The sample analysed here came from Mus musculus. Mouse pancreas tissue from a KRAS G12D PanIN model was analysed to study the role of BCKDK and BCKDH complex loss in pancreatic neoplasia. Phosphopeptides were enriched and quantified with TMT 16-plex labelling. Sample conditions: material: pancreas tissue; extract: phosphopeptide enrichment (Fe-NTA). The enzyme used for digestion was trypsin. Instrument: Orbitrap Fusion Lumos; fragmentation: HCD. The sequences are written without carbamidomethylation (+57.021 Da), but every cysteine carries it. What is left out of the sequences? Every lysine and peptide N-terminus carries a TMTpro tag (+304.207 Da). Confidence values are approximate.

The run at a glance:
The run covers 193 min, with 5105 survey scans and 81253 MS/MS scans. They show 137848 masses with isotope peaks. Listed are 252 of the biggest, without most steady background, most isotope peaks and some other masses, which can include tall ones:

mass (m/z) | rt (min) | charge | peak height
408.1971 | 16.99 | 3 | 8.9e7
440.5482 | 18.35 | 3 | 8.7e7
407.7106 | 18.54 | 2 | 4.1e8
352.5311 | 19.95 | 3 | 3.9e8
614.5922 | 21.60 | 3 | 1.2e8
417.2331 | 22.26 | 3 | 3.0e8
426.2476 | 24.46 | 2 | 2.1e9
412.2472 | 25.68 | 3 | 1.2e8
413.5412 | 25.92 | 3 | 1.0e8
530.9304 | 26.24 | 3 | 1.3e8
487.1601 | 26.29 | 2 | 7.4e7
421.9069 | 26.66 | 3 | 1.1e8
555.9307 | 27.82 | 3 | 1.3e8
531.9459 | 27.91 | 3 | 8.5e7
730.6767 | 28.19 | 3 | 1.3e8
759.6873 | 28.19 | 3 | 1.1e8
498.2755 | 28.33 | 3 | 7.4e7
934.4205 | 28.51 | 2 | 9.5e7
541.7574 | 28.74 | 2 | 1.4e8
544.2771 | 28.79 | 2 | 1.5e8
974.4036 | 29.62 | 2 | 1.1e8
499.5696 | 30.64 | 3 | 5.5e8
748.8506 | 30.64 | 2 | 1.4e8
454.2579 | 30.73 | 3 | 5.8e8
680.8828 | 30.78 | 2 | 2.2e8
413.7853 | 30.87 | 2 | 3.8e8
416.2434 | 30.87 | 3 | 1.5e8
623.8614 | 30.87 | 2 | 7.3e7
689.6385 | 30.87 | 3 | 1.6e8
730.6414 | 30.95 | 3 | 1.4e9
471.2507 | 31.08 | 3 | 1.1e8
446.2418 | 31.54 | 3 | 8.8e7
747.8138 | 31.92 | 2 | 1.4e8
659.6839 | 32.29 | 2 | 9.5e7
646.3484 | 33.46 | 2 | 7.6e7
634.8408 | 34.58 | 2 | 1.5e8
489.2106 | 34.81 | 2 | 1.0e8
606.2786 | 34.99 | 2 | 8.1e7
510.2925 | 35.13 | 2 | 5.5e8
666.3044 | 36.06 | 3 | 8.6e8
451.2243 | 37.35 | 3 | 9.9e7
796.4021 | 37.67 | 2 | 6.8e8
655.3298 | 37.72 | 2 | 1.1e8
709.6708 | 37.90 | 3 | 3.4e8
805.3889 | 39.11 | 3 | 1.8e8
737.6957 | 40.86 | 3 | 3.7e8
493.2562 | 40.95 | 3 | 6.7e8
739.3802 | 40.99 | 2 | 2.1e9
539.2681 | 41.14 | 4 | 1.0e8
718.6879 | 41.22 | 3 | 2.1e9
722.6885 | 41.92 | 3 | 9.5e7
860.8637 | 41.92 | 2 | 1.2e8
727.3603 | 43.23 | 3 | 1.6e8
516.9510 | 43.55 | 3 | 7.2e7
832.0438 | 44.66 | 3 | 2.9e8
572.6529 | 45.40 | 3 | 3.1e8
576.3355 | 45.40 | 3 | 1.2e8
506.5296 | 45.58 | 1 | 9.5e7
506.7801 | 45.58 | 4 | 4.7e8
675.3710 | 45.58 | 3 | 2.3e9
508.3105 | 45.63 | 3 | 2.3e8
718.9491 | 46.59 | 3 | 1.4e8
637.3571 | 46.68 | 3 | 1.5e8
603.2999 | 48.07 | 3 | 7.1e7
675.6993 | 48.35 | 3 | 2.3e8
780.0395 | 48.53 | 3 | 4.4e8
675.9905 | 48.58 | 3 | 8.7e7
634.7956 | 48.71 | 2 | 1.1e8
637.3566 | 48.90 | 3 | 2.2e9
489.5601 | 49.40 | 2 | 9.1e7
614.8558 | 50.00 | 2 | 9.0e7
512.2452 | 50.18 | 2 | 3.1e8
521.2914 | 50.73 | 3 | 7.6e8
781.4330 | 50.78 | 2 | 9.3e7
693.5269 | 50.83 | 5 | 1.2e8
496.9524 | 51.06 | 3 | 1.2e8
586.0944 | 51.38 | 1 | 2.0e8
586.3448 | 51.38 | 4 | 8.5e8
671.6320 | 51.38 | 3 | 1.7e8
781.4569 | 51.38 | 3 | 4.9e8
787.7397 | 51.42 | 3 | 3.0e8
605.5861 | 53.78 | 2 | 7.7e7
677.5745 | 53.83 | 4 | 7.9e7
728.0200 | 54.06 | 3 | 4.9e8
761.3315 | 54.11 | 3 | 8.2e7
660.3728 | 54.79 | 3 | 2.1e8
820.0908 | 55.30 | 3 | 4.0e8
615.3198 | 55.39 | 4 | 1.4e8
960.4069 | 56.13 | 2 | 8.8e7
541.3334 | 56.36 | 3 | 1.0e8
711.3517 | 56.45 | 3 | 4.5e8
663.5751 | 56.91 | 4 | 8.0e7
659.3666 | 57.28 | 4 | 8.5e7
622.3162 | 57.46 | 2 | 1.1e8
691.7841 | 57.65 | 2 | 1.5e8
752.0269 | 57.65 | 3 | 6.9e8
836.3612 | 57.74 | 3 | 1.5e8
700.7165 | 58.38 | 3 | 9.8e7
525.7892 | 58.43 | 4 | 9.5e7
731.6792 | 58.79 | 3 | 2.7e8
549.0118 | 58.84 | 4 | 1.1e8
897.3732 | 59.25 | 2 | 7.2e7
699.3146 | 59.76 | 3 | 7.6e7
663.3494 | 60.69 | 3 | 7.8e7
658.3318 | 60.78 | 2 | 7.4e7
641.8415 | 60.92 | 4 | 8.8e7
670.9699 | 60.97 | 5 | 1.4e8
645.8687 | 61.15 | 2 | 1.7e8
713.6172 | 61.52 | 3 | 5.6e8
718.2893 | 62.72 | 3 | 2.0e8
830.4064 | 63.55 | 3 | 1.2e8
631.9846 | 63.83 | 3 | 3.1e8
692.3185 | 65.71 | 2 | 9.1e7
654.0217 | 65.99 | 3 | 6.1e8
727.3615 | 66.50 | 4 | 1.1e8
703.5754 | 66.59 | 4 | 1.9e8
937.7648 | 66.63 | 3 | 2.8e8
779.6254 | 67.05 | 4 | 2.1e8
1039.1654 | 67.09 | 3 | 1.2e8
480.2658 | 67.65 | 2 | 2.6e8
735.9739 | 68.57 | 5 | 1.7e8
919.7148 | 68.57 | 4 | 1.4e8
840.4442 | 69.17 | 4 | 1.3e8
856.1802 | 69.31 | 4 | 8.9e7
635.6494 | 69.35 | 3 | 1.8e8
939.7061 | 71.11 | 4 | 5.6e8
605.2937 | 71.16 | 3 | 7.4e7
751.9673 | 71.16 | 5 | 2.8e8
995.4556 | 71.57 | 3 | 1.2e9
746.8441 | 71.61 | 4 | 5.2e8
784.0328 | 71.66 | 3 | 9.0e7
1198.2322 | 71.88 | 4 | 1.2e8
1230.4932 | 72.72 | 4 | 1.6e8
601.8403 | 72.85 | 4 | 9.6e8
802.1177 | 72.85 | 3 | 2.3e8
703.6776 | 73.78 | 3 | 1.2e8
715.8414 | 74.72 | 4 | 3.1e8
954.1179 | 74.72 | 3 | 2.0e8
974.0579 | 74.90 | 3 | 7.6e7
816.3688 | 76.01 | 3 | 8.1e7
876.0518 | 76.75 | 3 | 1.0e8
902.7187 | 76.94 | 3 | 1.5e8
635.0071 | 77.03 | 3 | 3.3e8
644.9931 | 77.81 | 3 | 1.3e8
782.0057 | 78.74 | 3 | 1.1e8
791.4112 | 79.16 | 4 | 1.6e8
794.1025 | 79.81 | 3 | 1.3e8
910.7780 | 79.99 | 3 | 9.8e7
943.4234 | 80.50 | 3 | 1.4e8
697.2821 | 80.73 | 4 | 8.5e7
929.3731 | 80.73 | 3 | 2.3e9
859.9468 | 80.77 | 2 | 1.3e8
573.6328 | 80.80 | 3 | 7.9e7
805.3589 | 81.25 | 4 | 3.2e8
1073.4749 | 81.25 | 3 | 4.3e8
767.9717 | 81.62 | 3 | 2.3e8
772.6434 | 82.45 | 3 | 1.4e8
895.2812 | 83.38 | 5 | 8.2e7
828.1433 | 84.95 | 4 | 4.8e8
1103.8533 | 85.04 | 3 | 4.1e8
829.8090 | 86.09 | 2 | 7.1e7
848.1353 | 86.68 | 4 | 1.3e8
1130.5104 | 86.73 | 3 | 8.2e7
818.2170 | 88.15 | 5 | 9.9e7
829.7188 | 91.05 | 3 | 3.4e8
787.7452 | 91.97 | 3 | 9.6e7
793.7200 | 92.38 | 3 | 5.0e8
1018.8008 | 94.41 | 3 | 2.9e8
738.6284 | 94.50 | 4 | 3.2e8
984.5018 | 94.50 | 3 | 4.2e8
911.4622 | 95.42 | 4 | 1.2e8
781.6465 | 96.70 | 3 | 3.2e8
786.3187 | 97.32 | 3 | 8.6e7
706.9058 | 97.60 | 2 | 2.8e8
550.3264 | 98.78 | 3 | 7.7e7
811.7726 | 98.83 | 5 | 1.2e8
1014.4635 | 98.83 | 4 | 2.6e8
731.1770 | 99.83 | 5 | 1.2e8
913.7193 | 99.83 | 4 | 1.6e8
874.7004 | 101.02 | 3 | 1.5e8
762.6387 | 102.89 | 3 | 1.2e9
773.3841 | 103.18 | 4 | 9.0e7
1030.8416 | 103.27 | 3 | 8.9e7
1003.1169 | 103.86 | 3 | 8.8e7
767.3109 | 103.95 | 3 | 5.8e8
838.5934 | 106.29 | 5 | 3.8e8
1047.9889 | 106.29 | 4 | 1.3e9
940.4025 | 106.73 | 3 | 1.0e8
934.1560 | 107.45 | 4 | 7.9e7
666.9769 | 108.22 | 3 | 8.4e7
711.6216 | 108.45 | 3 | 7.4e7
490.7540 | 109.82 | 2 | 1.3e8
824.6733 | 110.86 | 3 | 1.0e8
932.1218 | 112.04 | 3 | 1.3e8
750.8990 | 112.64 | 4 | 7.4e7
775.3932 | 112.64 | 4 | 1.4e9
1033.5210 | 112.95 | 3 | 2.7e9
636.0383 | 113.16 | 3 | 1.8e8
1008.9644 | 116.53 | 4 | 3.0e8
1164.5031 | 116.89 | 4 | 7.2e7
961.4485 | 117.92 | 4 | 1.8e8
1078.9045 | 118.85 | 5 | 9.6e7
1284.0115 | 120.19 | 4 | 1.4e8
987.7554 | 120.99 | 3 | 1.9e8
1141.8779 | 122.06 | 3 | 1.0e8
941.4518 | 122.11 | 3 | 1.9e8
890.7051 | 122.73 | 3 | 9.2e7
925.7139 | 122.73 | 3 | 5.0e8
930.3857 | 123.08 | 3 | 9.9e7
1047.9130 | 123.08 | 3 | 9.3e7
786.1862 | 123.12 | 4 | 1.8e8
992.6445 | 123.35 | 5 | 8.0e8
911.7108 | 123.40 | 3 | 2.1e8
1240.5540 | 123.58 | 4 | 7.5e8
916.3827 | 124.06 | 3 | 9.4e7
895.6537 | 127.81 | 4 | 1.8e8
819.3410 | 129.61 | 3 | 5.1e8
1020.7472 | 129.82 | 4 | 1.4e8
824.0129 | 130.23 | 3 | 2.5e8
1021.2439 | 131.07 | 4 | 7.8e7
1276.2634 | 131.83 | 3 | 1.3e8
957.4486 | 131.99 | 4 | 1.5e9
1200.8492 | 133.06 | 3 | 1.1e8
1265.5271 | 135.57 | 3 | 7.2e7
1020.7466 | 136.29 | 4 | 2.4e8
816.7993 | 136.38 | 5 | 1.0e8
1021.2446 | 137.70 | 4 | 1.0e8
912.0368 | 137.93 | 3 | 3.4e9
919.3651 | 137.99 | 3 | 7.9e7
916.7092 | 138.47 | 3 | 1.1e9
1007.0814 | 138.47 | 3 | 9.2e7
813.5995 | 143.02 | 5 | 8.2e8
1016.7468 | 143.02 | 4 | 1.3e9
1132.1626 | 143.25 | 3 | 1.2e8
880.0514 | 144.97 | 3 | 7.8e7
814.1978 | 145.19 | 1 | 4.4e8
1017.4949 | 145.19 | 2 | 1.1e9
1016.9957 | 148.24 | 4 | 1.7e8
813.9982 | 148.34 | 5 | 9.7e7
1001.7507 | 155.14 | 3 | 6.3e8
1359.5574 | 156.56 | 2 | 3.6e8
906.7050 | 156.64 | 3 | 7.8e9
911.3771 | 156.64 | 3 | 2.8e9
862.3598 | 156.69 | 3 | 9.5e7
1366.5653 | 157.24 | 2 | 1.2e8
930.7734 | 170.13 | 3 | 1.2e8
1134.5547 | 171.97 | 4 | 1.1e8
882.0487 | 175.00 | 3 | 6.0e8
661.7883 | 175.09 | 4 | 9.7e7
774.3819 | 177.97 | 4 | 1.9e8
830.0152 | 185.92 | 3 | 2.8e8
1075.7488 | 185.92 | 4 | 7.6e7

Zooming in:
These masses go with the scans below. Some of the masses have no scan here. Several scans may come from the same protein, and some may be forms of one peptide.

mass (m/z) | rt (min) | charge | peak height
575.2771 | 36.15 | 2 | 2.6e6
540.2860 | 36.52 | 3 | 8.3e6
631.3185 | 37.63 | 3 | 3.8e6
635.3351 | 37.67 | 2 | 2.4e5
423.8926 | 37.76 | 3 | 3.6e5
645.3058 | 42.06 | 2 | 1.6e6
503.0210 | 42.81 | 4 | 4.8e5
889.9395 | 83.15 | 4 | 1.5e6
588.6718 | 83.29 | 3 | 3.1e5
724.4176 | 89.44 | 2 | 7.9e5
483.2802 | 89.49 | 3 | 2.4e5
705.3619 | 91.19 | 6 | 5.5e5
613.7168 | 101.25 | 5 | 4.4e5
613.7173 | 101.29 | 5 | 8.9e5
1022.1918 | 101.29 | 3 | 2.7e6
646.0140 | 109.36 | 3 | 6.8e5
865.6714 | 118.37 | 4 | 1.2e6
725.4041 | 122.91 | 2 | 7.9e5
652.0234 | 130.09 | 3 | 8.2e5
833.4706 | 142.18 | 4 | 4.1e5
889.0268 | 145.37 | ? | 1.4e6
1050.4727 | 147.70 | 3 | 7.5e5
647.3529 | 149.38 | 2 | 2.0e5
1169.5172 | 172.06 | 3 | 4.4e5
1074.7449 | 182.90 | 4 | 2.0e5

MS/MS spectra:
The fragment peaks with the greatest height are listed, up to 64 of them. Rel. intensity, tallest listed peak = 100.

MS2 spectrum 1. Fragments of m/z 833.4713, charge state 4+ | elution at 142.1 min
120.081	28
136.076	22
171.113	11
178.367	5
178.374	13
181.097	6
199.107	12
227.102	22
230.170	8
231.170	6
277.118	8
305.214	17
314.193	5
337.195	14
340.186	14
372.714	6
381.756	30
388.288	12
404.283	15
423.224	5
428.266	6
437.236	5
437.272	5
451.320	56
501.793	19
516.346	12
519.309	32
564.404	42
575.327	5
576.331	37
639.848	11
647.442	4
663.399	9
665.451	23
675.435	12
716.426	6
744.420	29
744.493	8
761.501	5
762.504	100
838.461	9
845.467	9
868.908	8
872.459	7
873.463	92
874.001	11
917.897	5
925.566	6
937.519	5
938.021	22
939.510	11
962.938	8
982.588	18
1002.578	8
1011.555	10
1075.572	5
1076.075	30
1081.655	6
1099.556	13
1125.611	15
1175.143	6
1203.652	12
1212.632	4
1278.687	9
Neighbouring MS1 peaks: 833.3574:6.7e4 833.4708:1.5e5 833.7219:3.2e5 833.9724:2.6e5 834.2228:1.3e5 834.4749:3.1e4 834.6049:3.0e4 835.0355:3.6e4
Fragment assignments: 451.320 (y1 +K), 564.404 (y2 +L), 665.451 (y3 +T), 762.504 (y4 +P), 381.756 (y4++), 925.566 (y5 +Y), 982.588 (y6 +G), 1081.655 (y7 +V), 404.283 (b1 +V), 519.309 (b2 +D), 576.331 (b3 +G), 744.420 (b5 +PA), 873.463 (b6 +E), 1099.556 (b8 +PE), 1212.632 (b9 +L), 938.021 (b12++ +TKE), 1011.555 (b13++ +F), 1076.075 (b14++ +E), 1125.611 (b15++ +V), 1175.143 (b16++ +V), 1203.652 (b17++ +G), 647.442 (y3-H2O), 744.493 (y4-H2O), 716.426 (a5), 845.467 (a6), 171.113 (internal-PT-CO), 181.097 (internal-PT-H2O), 199.107 (internal-PT), 227.102 (internal-EP), 277.118 (internal-EF), 340.186 (internal-PEL), 663.399 (internal-TKE), 838.461 (internal-KEFE), 1002.578 (internal-PELTKE), 120.081 (imm. F), 136.076 (imm. Y), 305.214 (tag ion)
Peptide matches: {"VDGPAEPELTKEFEVVGYPTLK": "99%"}

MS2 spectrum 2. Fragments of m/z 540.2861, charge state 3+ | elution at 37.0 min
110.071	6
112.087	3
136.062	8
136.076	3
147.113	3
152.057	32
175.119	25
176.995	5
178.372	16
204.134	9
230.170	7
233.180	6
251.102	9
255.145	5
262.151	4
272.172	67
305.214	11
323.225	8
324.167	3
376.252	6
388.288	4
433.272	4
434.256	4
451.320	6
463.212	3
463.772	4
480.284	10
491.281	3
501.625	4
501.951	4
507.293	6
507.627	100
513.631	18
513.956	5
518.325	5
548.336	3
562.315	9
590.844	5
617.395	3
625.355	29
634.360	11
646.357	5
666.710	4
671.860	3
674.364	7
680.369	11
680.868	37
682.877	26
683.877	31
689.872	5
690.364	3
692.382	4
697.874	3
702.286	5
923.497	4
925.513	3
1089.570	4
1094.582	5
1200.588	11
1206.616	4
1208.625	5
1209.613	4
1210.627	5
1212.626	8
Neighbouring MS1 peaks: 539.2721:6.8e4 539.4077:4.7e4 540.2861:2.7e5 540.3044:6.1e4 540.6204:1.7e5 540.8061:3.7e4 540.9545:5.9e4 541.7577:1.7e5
Fragment assignments: 175.119 (y1 +R), 272.172 (y2 +P), 376.252 (b1 +A), 562.315 (b3 +AD), 590.844 (b6++ +EKG), 255.145 (y2-NH3), 480.284 (y6-H3PO4++), 625.355 (b7-H3PO4++), 507.627 (parent-H3PO4+++), 112.087 (imm. R-NH3), 305.214 (tag ion)
Peptide matches: {"AADEKGS(+79.97)PR": "99%"}

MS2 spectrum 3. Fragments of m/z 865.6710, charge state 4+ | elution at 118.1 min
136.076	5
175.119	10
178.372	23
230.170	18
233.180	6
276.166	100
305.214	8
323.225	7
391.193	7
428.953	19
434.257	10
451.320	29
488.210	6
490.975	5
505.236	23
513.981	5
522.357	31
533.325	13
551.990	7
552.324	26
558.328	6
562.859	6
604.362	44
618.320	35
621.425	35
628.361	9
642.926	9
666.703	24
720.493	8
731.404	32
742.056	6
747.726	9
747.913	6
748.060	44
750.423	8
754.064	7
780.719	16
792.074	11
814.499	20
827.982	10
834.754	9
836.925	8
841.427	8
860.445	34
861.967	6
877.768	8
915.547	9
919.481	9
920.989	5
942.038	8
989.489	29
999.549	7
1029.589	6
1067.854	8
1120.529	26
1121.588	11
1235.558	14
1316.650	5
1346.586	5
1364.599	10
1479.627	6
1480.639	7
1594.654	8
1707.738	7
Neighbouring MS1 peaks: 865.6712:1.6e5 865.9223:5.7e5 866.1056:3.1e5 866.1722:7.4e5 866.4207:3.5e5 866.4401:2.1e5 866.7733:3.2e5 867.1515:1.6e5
Fragment assignments: 175.119 (y1 +R), 276.166 (y2 +T), 391.193 (y3 +D), 505.236 (y4 +N), 618.320 (y5 +L), 731.404 (y6 +L), 860.445 (y7 +E), 989.489 (y8 +E), 1120.529 (y9 +M), 1235.558 (y10 +D), 1364.599 (y11 +E), 1479.627 (y12 +D), 1594.654 (y13 +D), 1707.738 (y14 +I), 642.926 (b3++ +KKD), 428.953 (b3+++), 490.975 (b5+++ +EG), 780.719 (b12+++), 488.210 (y4-NH3), 1346.586 (y11-H2O), 827.982 (b7-H3PO4++), 942.038 (b9-H3PO4++), 999.549 (b10-H3PO4++), 1121.588 (b12-H3PO4++), 305.214 (tag ion), 1480.639 (y12 13C)
Peptide matches: {"KKDEGS(+79.97)DIDDEDMEELLNDTR": "99%"}

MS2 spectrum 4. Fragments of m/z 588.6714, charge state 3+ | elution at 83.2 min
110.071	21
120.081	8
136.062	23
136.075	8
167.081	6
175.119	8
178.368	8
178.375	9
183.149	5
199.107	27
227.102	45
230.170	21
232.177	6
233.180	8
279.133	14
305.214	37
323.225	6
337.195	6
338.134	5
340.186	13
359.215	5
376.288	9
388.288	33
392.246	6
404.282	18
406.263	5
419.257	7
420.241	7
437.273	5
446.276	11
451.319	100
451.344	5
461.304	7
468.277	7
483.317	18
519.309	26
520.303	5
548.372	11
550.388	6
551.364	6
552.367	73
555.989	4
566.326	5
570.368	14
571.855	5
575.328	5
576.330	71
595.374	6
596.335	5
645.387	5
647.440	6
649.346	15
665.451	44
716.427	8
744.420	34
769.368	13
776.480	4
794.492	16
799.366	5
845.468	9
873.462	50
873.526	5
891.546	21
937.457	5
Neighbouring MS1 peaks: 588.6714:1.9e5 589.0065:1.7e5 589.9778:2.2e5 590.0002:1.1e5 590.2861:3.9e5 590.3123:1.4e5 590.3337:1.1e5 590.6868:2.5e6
Relative to scan 1, this peptide measures about 1566.86 Da lighter. The peaks in common include that scan's b1, b2, b3, b5, b6 and y1.
Fragment assignments: 451.319 (y1 +K), 552.367 (y2 +T), 665.451 (y3 +L), 794.492 (y4 +E), 891.546 (y5 +P), 446.276 (y5++), 404.282 (b1 +V), 519.309 (b2 +D), 576.330 (b3 +G), 744.420 (b5 +PA), 873.462 (b6 +E), 647.440 (y3-H2O), 776.480 (y4-H2O), 437.273 (y5-H2O++), 376.288 (a1), 716.427 (a5), 845.468 (a6), 199.107 (internal-EP-CO), 227.102 (internal-EP), 340.186 (internal-PEL), 305.214 (tag ion)
Peptide matches: {"VDGPAEPELTK": "99%"}

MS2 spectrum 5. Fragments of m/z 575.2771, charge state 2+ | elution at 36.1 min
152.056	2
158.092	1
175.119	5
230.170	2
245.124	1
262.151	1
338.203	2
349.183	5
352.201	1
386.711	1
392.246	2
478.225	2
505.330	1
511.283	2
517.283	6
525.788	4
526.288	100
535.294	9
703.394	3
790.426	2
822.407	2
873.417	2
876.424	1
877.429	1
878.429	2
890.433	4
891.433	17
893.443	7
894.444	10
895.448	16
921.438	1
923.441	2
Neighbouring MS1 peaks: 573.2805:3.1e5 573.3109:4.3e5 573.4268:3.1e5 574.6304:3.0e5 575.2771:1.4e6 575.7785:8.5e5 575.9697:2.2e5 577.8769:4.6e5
Fragment assignments: 175.119 (y1 +R), 262.151 (y2 +S), 349.183 (y3 +S), 478.225 (y4 +E), 392.246 (b1 +S), 505.330 (b2 +I), 158.092 (y1-NH3), 245.124 (y2-NH3), 703.394 (b4-H3PO4), 790.426 (b5-H3PO4), 526.288 (parent-H3PO4++)
Peptide matches: {"SIS(+79.97)ESSR": "25%", "something unlisted": "75%"}

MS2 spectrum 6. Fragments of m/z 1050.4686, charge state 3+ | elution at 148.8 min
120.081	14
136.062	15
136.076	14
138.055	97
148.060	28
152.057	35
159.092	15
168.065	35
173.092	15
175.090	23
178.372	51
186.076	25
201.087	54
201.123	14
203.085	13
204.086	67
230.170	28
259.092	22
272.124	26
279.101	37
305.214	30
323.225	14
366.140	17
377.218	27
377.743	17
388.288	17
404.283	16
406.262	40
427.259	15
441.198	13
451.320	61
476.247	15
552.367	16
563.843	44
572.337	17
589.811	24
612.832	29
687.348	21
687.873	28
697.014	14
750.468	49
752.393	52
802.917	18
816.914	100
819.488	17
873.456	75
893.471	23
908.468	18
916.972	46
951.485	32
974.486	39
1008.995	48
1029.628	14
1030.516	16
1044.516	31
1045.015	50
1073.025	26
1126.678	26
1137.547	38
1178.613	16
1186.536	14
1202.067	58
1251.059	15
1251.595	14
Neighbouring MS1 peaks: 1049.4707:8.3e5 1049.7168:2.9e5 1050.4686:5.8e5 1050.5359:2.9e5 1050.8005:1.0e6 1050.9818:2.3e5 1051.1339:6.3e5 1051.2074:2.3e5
Fragment assignments: 148.060 (y1 +E), 279.101 (y2 +M), 893.471 (b5), 1178.613 (b7 +RE), 589.811 (b7++), 687.873 (b9++ +PV), 752.393 (b10++ +E), 816.914 (b11++ +E), 873.456 (b12++ +L), 916.972 (b13++ +S), 974.486 (b14++ +D), 1186.536 (b18++), 1251.059 (b19++ +E), 1008.995 (b15-H3PO4++), 1044.516 (b16-H3PO4++), 1073.025 (b17-H3PO4++), 1137.547 (b18-H3PO4++), 1202.067 (b19-H3PO4++), 1251.595 (b20-H3PO4++), 272.124 (internal-AEA), 305.214 (tag ion), 1045.015 (b16-H3PO4++ 13C)
Peptide matches: {"SCLLDREPVEELSDS(+79.97)AGEEVAEAME": "98%"}

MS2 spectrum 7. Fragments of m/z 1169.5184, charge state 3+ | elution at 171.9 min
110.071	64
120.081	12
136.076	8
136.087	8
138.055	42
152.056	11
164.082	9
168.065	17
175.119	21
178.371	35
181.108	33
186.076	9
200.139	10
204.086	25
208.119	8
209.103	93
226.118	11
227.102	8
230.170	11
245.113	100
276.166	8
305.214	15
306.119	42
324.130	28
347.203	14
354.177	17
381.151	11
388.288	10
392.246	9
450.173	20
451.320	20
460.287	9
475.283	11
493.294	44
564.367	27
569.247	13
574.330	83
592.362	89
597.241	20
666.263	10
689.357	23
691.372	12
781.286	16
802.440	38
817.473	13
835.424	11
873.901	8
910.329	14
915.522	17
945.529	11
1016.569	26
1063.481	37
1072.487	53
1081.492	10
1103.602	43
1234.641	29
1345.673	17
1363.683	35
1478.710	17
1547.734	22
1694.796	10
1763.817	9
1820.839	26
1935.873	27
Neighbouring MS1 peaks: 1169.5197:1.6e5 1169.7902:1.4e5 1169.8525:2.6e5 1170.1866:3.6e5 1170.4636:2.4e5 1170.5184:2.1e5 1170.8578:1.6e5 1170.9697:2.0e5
Fragment assignments: 245.113 (y2 +PE), 392.246 (b1 +S), 493.294 (b2 +T), 592.362 (b3 +V), 817.473 (b5 +PQ), 945.529 (b6 +Q), 227.102 (y2-H2O), 475.283 (b2-H2O), 564.367 (a3), 354.177 (internal-PQQ), 120.081 (imm. F), 305.214 (tag ion)
Peptide matches: {"STVPQQMFS(+79.97)DAGSGDDALDGDDDLVIDIPE": "55%", "STVPQQMFSDAGS(+79.97)GDDALDGDDDLVIDIPE": "5%", "something unlisted": "40%"}
Positional isomers that this scan does not fully resolve.

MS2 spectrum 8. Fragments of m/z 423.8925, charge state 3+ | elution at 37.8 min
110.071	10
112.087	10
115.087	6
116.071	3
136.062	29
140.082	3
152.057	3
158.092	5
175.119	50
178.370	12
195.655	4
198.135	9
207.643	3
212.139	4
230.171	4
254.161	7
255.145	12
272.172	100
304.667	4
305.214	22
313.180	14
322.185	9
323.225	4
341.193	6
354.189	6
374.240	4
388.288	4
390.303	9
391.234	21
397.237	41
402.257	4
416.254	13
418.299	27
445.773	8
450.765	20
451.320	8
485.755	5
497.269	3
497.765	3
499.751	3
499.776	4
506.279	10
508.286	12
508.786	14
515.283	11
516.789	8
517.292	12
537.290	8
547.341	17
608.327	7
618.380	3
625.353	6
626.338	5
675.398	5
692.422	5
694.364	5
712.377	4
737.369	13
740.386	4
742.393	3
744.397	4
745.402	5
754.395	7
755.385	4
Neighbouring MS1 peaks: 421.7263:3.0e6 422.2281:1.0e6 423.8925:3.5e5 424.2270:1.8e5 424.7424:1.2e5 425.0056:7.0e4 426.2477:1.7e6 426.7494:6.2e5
Fragment assignments: 175.119 (y1 +R), 272.172 (y2 +P), 418.299 (b1 +L), 547.341 (b2 +E), 618.380 (b3 +A), 675.398 (b4 +G), 416.254 (b5++ +R), 499.751 (b6++ +S(+79.97)), 158.092 (y1-NH3), 254.161 (y2-H2O), 255.145 (y2-NH3), 341.193 (y3-H3PO4), 625.353 (y6-H3PO4), 313.180 (y6-H3PO4++), 754.395 (y7-H3PO4), 450.765 (b6-H3PO4++), 390.303 (a1), 391.234 (parent-H3PO4+++), 112.087 (imm. R-NH3), 305.214 (tag ion)
Peptide matches: {"LEAGRS(+79.97)PR": "99%"}

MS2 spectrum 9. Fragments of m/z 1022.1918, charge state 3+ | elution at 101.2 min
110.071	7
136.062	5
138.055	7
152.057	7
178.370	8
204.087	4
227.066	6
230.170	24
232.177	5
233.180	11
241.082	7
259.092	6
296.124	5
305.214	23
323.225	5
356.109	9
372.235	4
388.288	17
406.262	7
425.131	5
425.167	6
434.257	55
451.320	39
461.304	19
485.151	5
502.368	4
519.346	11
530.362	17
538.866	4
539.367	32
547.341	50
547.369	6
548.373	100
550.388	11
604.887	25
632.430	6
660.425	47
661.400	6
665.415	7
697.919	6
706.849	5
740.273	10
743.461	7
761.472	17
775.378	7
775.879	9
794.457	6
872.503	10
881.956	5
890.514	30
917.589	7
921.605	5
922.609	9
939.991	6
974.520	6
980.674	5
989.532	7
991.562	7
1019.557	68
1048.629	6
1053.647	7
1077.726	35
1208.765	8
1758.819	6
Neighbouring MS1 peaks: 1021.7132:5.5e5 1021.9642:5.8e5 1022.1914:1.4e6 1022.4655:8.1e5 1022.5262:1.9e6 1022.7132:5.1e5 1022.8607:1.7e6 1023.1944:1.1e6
Fragment assignments: 451.320 (y1 +K), 548.373 (y2 +P), 980.674 (y3 +K), 1077.726 (y4 +P), 539.367 (y4++), 1208.765 (y5 +M), 604.887 (y5++), 697.919 (y7++ +AD), 434.257 (b1 +E), 547.341 (b2 +I), 660.425 (b3 +I), 761.472 (b4 +T), 890.514 (b5 +E), 1019.557 (b6 +E), 530.362 (y2-H2O), 974.520 (y12-H3PO4++), 743.461 (b4-H2O), 872.503 (b5-H2O), 1758.819 (b13-H3PO4), 406.262 (a1), 519.346 (a2), 632.430 (a3), 991.562 (a6), 989.532 (parent-H3PO4+++), 241.082 (internal-EE-H2O), 259.092 (internal-EE), 661.400 (internal-MPK), 305.214 (tag ion)
Peptide matches: {"EIITEEPS(+79.97)EEEADMPKPK": "99%"}

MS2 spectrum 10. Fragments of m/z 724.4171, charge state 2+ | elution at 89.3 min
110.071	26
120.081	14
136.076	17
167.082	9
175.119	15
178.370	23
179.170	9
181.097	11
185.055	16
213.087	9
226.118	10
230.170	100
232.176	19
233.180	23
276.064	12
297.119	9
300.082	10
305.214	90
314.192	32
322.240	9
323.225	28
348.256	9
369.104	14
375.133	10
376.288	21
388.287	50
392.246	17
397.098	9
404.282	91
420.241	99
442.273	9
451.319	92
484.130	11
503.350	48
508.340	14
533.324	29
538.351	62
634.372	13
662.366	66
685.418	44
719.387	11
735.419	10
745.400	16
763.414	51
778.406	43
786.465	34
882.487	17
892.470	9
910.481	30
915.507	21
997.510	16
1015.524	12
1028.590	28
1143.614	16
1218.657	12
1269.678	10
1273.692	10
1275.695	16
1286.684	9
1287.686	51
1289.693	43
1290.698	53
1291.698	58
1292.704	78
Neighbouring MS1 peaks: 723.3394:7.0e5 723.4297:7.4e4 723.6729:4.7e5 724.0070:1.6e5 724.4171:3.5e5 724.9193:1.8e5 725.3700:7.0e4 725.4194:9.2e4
Fragment assignments: 451.319 (y1 +K), 538.351 (y2 +S), 685.418 (y3 +F), 786.465 (y4 +T), 915.507 (y5 +E), 1028.590 (y6 +L), 420.241 (b1 +D), 533.324 (b2 +L), 662.366 (b3 +E), 763.414 (b4 +T), 910.481 (b5 +F), 997.510 (b6 +S), 745.400 (b4-H2O), 892.470 (b5-H2O), 392.246 (a1), 634.372 (a3), 735.419 (a4), 882.487 (a5), 120.081 (imm. F), 305.214 (tag ion)
Peptide matches: {"DLETFSK": "95%"}

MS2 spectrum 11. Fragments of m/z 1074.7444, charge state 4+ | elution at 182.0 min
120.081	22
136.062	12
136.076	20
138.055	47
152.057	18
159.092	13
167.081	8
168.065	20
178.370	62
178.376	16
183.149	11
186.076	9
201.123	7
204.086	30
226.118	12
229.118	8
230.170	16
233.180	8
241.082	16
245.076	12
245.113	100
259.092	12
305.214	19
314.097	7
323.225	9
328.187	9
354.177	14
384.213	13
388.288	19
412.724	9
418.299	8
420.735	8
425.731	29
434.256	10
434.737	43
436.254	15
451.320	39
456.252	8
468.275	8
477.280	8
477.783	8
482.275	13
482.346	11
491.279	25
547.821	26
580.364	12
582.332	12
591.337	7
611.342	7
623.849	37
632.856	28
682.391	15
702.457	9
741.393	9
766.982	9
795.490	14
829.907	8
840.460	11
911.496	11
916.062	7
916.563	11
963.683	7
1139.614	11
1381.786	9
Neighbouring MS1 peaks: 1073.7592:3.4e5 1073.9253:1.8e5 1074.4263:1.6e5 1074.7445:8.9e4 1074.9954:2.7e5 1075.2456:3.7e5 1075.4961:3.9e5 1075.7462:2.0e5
Fragment assignments: 245.113 (y2 +PE), 436.254 (b1 +M), 384.213 (b4++ +PPH), 434.737 (b5++ +T), 491.279 (b6++ +I), 547.821 (b7++ +L), 425.731 (b5-H2O++), 482.275 (b6-H2O++), 582.332 (b8-H3PO4++), 632.856 (b9-H3PO4++), 682.391 (b10-H3PO4++), 328.187 (internal-DLV), 354.177 (internal-PQQ), 120.081 (imm. F), 305.214 (tag ion)
Peptide matches: {"MPPHTILS(+79.97)TVPQQMFSDAGSGDDALDGDDDLVIDIPE": "40%", "MPPHTILST(+79.97)VPQQMFSDAGSGDDALDGDDDLVIDIPE": "15%", "MPPHTILSTVPQQMFS(+79.97)DAGSGDDALDGDDDLVIDIPE": "10%", "MPPHTILSTVPQQMFSDAGS(+79.97)GDDALDGDDDLVIDIPE": "10%", "something unlisted": "25%"}
Positional isomers that this scan does not fully resolve.

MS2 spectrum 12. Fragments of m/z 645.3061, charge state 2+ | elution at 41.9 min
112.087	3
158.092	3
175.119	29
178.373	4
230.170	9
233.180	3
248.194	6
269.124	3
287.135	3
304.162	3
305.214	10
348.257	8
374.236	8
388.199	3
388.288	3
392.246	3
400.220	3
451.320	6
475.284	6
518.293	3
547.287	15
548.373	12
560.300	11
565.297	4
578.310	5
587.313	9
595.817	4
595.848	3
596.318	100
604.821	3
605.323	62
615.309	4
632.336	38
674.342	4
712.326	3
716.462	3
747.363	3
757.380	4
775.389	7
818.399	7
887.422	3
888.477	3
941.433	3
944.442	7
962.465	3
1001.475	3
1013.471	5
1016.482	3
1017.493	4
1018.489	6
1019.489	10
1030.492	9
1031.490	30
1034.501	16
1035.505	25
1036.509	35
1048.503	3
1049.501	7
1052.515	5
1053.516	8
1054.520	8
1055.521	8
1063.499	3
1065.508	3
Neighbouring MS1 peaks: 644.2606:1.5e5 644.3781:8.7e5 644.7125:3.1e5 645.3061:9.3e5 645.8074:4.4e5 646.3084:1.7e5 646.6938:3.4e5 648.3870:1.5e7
Fragment assignments: 175.119 (y1 +R), 304.162 (y2 +E), 518.293 (y4 +TL), 632.336 (y5 +N), 747.363 (y6 +D), 818.399 (y7 +A), 158.092 (y1-NH3), 287.135 (y2-NH3), 400.220 (y3-NH3), 615.309 (y5-NH3), 560.300 (b3-H3PO4), 674.342 (b4-H3PO4), 775.389 (b5-H3PO4), 888.477 (b6-H3PO4), 596.318 (parent-H3PO4++), 112.087 (imm. R-NH3), 305.214 (tag ion)
Peptide matches: {"S(+79.97)ADNTLER": "99%"}

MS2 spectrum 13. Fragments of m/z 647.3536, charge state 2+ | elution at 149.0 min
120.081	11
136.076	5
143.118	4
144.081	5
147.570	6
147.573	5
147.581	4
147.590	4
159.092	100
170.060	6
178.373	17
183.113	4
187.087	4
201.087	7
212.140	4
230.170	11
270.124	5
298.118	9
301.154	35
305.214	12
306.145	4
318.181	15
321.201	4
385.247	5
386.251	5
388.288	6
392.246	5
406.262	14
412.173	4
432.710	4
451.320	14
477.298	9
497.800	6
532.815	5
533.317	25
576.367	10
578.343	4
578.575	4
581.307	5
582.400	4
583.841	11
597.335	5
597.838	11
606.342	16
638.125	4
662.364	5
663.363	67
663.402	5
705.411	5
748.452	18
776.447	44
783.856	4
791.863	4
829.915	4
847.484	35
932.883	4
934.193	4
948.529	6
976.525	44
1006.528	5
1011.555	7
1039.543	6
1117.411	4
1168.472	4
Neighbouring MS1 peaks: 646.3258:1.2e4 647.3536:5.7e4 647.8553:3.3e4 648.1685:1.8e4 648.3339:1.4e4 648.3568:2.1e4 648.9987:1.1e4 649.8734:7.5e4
Fragment assignments: 318.181 (y2 +WL), 406.262 (b1 +T), 477.298 (b2 +A), 606.342 (b3 +E), 663.363 (b4 +G), 776.447 (b5 +I), 847.484 (b6 +A), 976.525 (b7 +E), 578.343 (a3), 748.452 (a5), 948.529 (a7), 201.087 (internal-AE), 159.092 (imm. W), 305.214 (tag ion)
Peptide matches: {"TAEGIAEWL": "99%"}

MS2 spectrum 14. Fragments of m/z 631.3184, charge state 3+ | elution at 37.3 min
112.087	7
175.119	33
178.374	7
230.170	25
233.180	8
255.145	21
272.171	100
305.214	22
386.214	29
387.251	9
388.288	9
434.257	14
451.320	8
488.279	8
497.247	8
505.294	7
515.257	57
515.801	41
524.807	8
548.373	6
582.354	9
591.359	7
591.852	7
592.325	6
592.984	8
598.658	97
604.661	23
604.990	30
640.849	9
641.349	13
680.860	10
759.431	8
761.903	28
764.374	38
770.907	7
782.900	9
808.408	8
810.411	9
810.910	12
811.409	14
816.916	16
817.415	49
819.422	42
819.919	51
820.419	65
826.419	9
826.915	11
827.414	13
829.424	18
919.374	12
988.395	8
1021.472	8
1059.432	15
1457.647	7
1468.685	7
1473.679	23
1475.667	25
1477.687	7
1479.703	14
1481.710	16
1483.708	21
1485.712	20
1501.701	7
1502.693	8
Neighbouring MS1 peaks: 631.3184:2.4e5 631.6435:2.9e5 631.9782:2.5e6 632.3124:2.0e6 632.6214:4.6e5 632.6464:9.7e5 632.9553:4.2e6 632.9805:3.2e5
Fragment assignments: 175.119 (y1 +R), 272.171 (y2 +P), 434.257 (b1 +E), 505.294 (b2 +A), 592.325 (b3 +S), 764.374 (b5 +GD), 1021.472 (b8 +AGE), 255.145 (y2-NH3), 387.251 (y4-H3PO4++), 515.801 (y7-H3PO4++), 680.860 (y11-H3PO4++), 761.903 (b10-H3PO4++), 598.658 (parent-H3PO4+++), 112.087 (imm. R-NH3), 305.214 (tag ion)
Peptide matches: {"EASGDAGEKS(+79.97)PR": "99%"}

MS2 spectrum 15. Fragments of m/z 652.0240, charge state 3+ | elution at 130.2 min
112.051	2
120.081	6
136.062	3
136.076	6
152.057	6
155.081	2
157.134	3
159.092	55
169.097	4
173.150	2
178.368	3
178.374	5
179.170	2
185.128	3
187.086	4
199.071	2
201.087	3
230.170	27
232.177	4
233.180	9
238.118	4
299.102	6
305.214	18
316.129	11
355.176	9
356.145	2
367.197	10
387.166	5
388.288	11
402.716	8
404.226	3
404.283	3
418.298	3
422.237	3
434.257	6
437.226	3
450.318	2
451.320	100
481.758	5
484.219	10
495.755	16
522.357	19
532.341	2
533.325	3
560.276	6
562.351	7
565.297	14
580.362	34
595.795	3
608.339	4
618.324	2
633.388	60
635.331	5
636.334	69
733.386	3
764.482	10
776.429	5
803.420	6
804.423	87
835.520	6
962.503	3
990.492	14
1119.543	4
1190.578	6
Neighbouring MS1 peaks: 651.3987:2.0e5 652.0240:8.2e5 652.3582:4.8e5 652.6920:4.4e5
Fragment assignments: 451.320 (y1 +K), 580.362 (y2 +E), 764.482 (y4 +LA), 835.520 (y5 +A), 434.257 (b1 +E), 565.297 (b2 +M), 636.334 (b3 +A), 733.386 (b4 +P), 804.423 (b5 +A), 1119.543 (b7 +WE), 1190.578 (b8 +A), 562.351 (y2-H2O), 633.388 (y3-H2O), 618.324 (b3-H2O), 608.339 (a3), 776.429 (a5), 157.134 (internal-AL-CO), 169.097 (internal-AP), 185.128 (internal-AL), 201.087 (internal-EA), 316.129 (internal-WE), 355.176 (internal-PAW), 387.166 (internal-AWE), 484.219 (internal-PAWE), 159.092 (imm. W), 305.214 (tag ion)
Peptide matches: {"EMAPAWEALAEK": "99%"}

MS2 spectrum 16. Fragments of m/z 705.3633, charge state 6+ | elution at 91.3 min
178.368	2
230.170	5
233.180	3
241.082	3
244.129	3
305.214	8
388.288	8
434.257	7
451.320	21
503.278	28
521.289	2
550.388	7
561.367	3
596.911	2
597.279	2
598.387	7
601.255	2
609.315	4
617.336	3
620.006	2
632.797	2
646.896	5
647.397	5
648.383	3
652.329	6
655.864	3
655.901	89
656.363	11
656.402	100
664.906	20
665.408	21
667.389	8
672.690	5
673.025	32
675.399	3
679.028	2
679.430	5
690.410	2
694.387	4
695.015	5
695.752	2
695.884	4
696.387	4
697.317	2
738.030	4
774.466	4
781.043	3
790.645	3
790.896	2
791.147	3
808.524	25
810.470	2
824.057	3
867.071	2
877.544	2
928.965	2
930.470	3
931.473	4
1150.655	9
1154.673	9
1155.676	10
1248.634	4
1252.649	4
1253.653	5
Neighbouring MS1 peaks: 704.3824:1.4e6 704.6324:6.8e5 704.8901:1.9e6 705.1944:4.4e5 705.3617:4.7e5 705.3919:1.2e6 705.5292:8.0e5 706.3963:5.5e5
Fragment assignments: 451.320 (y1 +K), 550.388 (y2 +V), 679.430 (y3 +E), 810.470 (y4 +M), 434.257 (b1 +E), 675.399 (b4 +AGI), 774.466 (b5 +V), 597.279 (b8++ +HS(+79.97)D), 632.797 (b9++ +A), 697.317 (b10++ +E), 609.315 (b11+++ +K), 652.329 (b12+++ +E), 695.015 (b13+++ +Q), 738.030 (b14+++ +E), 781.043 (b15+++ +E), 824.057 (b16+++ +E), 867.071 (b17+++ +E), 305.214 (tag ion)
Peptide matches: {"EAGIVHS(+79.97)DAEKEQEEEEQKQEMEVK as its M+1 isotope": "90%"}

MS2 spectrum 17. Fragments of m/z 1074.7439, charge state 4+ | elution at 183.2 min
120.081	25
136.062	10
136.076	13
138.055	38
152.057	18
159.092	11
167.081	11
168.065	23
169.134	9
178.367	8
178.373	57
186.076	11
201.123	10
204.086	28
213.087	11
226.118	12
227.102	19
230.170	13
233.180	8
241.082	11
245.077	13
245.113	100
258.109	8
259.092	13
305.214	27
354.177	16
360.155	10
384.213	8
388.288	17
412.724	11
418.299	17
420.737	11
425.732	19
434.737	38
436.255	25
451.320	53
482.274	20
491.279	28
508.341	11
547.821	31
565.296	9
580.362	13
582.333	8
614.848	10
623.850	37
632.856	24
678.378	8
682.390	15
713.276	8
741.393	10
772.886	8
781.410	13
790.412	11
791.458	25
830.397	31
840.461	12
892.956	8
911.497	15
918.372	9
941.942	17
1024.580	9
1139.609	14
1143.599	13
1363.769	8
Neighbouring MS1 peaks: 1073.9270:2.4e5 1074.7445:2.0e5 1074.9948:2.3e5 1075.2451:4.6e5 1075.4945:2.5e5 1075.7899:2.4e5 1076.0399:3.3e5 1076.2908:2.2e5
Fragment assignments: 245.113 (y2 +PE), 436.255 (b1 +M), 384.213 (b4++ +PPH), 434.737 (b5++ +T), 491.279 (b6++ +I), 547.821 (b7++ +L), 227.102 (y2-H2O), 425.732 (b5-H2O++), 482.274 (b6-H2O++), 582.333 (b8-H3PO4++), 632.856 (b9-H3PO4++), 1363.769 (b10-H3PO4), 682.390 (b10-H3PO4++), 354.177 (internal-PQQ), 120.081 (imm. F), 305.214 (tag ion)
Peptide matches: {"MPPHTILS(+79.97)TVPQQMFSDAGSGDDALDGDDDLVIDIPE": "65%", "MPPHT(+79.97)ILSTVPQQMFSDAGSGDDALDGDDDLVIDIPE": "15%", "MPPHTILST(+79.97)VPQQMFSDAGSGDDALDGDDDLVIDIPE": "10%"}
Positional isomers that this scan does not fully resolve.

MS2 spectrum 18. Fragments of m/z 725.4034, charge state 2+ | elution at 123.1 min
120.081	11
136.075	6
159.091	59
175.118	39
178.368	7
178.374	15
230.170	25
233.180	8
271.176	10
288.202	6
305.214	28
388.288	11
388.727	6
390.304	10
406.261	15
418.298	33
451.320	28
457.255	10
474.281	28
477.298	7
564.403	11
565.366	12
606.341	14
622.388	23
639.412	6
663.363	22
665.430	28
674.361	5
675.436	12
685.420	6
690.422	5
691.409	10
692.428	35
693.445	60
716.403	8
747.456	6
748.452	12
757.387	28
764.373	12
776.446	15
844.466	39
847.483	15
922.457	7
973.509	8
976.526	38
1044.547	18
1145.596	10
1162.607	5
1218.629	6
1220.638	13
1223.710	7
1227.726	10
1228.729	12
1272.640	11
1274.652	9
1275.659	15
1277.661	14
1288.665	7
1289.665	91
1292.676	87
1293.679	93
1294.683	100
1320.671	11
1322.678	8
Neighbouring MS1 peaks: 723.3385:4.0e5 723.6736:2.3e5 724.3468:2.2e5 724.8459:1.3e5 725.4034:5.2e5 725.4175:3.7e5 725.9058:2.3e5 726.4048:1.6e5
Against scan 13, the neutral mass is about 156.10 Da heavier. Recurring here: scan 13's b1, b2, b3, b4, b5, b6 and b7. Shifted by that mass: that scan's y2 to 474.281 (y3 here).
Fragment assignments: 175.118 (y1 +R), 288.202 (y2 +L), 474.281 (y3 +W), 674.361 (y5 +AE), 844.466 (y7 +GI), 973.509 (y8 +E), 1044.547 (y9 +A), 406.261 (b1 +T), 477.298 (b2 +A), 606.341 (b3 +E), 663.363 (b4 +G), 776.446 (b5 +I), 847.483 (b6 +A), 976.526 (b7 +E), 1162.607 (b8 +W), 271.176 (y2-NH3), 457.255 (y3-NH3), 748.452 (a5), 716.403 (parent-H2O++), 159.091 (imm. W), 305.214 (tag ion)
Peptide matches: {"TAEGIAEWLR": "99%"}

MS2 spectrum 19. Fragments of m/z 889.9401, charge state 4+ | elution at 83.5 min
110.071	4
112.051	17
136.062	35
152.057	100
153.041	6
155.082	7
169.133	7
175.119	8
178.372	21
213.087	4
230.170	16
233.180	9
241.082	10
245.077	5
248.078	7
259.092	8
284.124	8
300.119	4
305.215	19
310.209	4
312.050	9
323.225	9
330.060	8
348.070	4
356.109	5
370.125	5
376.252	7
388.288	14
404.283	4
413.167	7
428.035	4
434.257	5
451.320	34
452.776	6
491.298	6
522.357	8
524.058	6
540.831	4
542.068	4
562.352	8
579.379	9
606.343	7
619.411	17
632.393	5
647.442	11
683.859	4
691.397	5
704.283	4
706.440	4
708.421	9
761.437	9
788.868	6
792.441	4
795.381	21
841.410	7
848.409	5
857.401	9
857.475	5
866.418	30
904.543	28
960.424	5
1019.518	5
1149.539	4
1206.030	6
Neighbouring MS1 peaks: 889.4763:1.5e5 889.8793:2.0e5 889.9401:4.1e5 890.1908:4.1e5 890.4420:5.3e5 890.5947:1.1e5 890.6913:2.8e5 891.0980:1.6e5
Fragment assignments: 451.320 (y1 +K), 579.379 (y2 +Q), 708.421 (y3 +E), 904.543 (y5 +PV), 452.776 (y5++), 795.381 (b5), 866.418 (b6 +A), 1149.539 (b9 +PGE), 562.352 (y2-NH3), 691.397 (y3-NH3), 848.409 (b6-H2O), 284.124 (internal-DAP), 413.167 (internal-PGEE), 792.441 (internal-ETEK), 305.215 (tag ion)
Peptide matches: {"SNSSDAPGEES(+79.97)SSETEKEIPVEQK": "30%", "SNSSDAPGEESS(+79.97)SETEKEIPVEQK": "25%", "SNSSDAPGEESSS(+79.97)ETEKEIPVEQK": "25%", "SNSSDAPGEESSSET(+79.97)EKEIPVEQK": "10%"}
Positional isomers that this scan does not fully resolve.

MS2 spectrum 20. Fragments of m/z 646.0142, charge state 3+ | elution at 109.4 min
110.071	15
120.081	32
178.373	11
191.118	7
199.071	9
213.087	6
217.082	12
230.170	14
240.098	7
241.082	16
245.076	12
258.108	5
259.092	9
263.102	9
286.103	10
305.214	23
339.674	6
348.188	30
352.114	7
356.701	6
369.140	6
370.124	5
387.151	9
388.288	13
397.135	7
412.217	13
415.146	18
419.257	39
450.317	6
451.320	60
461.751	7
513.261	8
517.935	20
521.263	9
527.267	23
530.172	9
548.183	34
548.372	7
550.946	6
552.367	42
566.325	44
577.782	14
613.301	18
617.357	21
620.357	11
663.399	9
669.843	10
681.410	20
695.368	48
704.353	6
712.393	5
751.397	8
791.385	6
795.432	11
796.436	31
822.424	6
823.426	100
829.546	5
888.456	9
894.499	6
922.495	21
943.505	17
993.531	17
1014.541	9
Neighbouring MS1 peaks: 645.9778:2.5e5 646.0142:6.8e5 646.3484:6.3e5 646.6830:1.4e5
Fragment assignments: 451.320 (y1 +K), 552.367 (y2 +T), 681.410 (y3 +E), 796.436 (y4 +D), 943.505 (y5 +F), 1014.541 (y6 +A), 419.257 (b1 +N), 566.325 (b2 +F), 695.368 (b3 +E), 823.426 (b4 +Q), 922.495 (b5 +V), 993.531 (b6 +A), 663.399 (y3-H2O), 795.432 (a4), 894.499 (a5), 217.082 (internal-DE-CO), 240.098 (internal-EQ-H2O), 245.076 (internal-DE), 258.108 (internal-EQ), 263.102 (internal-FD), 120.081 (imm. F), 305.214 (tag ion)
Peptide matches: {"NFEQVAFDETK": "99%"}

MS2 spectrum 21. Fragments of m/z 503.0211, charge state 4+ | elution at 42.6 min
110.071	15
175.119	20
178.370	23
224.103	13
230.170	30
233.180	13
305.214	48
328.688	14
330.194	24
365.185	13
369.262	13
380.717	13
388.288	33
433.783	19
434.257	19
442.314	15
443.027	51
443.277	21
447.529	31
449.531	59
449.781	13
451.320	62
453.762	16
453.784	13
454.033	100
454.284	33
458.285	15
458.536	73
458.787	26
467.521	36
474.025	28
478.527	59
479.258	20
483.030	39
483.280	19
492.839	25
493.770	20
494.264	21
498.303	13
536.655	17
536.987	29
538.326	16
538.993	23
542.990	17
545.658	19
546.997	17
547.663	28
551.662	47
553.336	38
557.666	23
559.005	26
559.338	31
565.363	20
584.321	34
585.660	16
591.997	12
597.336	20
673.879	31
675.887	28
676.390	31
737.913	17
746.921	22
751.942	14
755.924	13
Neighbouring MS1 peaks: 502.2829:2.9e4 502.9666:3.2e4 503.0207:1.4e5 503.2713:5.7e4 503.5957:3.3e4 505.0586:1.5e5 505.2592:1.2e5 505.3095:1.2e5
Fragment assignments: 451.320 (y1 +K), 442.314 (y2++ +K), 492.839 (y3++ +T), 434.257 (b1 +E), 330.194 (b3-H3PO4++), 380.717 (b4-H3PO4++), 478.527 (parent-H3PO4++++), 305.214 (tag ion)
Peptide matches: {"ERS(+79.97)TS(+79.97)TKK": "50%", "ERS(+79.97)T(+79.97)STKK": "5%", "ERS(+79.97)TST(+79.97)KK": "5%", "something unlisted": "40%"}
Positional isomers that this scan does not fully resolve.

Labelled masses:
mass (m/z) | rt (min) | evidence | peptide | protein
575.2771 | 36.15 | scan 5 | SIS(+79.97)ESSR (only a guess) | Pnn, if the peptide is right
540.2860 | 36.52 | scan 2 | AADEKGS(+79.97)PR | Srek1
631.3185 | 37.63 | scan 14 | EASGDAGEKS(+79.97)PR | Ddx21
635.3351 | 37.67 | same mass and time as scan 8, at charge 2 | LEAGRS(+79.97)PR | Magi1
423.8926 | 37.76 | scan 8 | LEAGRS(+79.97)PR | Magi1
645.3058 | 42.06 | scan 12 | S(+79.97)ADNTLER | Magi1
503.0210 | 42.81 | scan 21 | ERS(+79.97)TS(+79.97)TKK (uncertain) | Srek1, if the peptide is right
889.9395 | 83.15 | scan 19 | SNSSDAPGEES(+79.97)SSETEKEIPVEQK (site uncertain) | Ddx21
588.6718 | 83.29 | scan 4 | VDGPAEPELTK | Pdia2
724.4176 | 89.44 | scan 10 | DLETFSK | Pdia2 (or a close relative)
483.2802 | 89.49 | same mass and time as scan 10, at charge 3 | DLETFSK | Pdia2 (or a close relative)
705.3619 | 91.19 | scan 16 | EAGIVHS(+79.97)DAEKEQEEEEQKQEMEVK as its M+1 isotope | Pnn
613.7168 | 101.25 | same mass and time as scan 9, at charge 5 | EIITEEPS(+79.97)EEEADMPKPK | Ddx21
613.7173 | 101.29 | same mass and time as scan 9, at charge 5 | EIITEEPS(+79.97)EEEADMPKPK | Ddx21
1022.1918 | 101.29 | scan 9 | EIITEEPS(+79.97)EEEADMPKPK | Ddx21
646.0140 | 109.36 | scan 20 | NFEQVAFDETK | Pdia2
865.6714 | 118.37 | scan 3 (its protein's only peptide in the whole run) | KKDEGS(+79.97)DIDDEDMEELLNDTR | Ddx55 (rests on one peptide)
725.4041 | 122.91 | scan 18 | TAEGIAEWLR | Pdia2
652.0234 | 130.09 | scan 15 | EMAPAWEALAEK | Pdia2
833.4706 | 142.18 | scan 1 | VDGPAEPELTKEFEVVGYPTLK | Pdia2
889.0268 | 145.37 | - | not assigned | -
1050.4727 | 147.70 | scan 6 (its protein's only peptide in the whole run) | SCLLDREPVEELSDS(+79.97)AGEEVAEAME | Pop5 (rests on one peptide)
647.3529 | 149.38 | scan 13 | TAEGIAEWL | Pdia2
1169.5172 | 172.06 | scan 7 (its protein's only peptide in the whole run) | STVPQQMFS(+79.97)DAGSGDDALDGDDDLVIDIPE (uncertain) | Ino80e, if the peptide is right (rests on one peptide)
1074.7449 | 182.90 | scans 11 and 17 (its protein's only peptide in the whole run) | MPPHTILS(+79.97)TVPQQMFSDAGSGDDALDGDDDLVIDIPE (site uncertain) | Ino80e (rests on one peptide)

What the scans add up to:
- Scans 1, 4, 10, 13, 15, 18 and 20: 7 peptides of Protein disulfide-isomerase A2 (Pdia2, D3Z6P0). These scans cover residues 103-124, 142-151, 400-410, 426-437 and 486-492 of its 527 residues. 1 of the peptides could also come from a close relative.
- Scans 8 and 12: 2 peptides of Membrane-associated guanylate kinase, WW and PDZ domain-containing protein 1 (Magi1, Q6RHR9). These scans cover residues 1341-1348 and 1445-1452 of its 1471 residues.
- Scans 9, 14 and 19: 3 peptides of Nucleolar RNA helicase 2 (Ddx21, Q9JIK5). These scans cover residues 111-128, 209-220 and 233-256 of its 851 residues.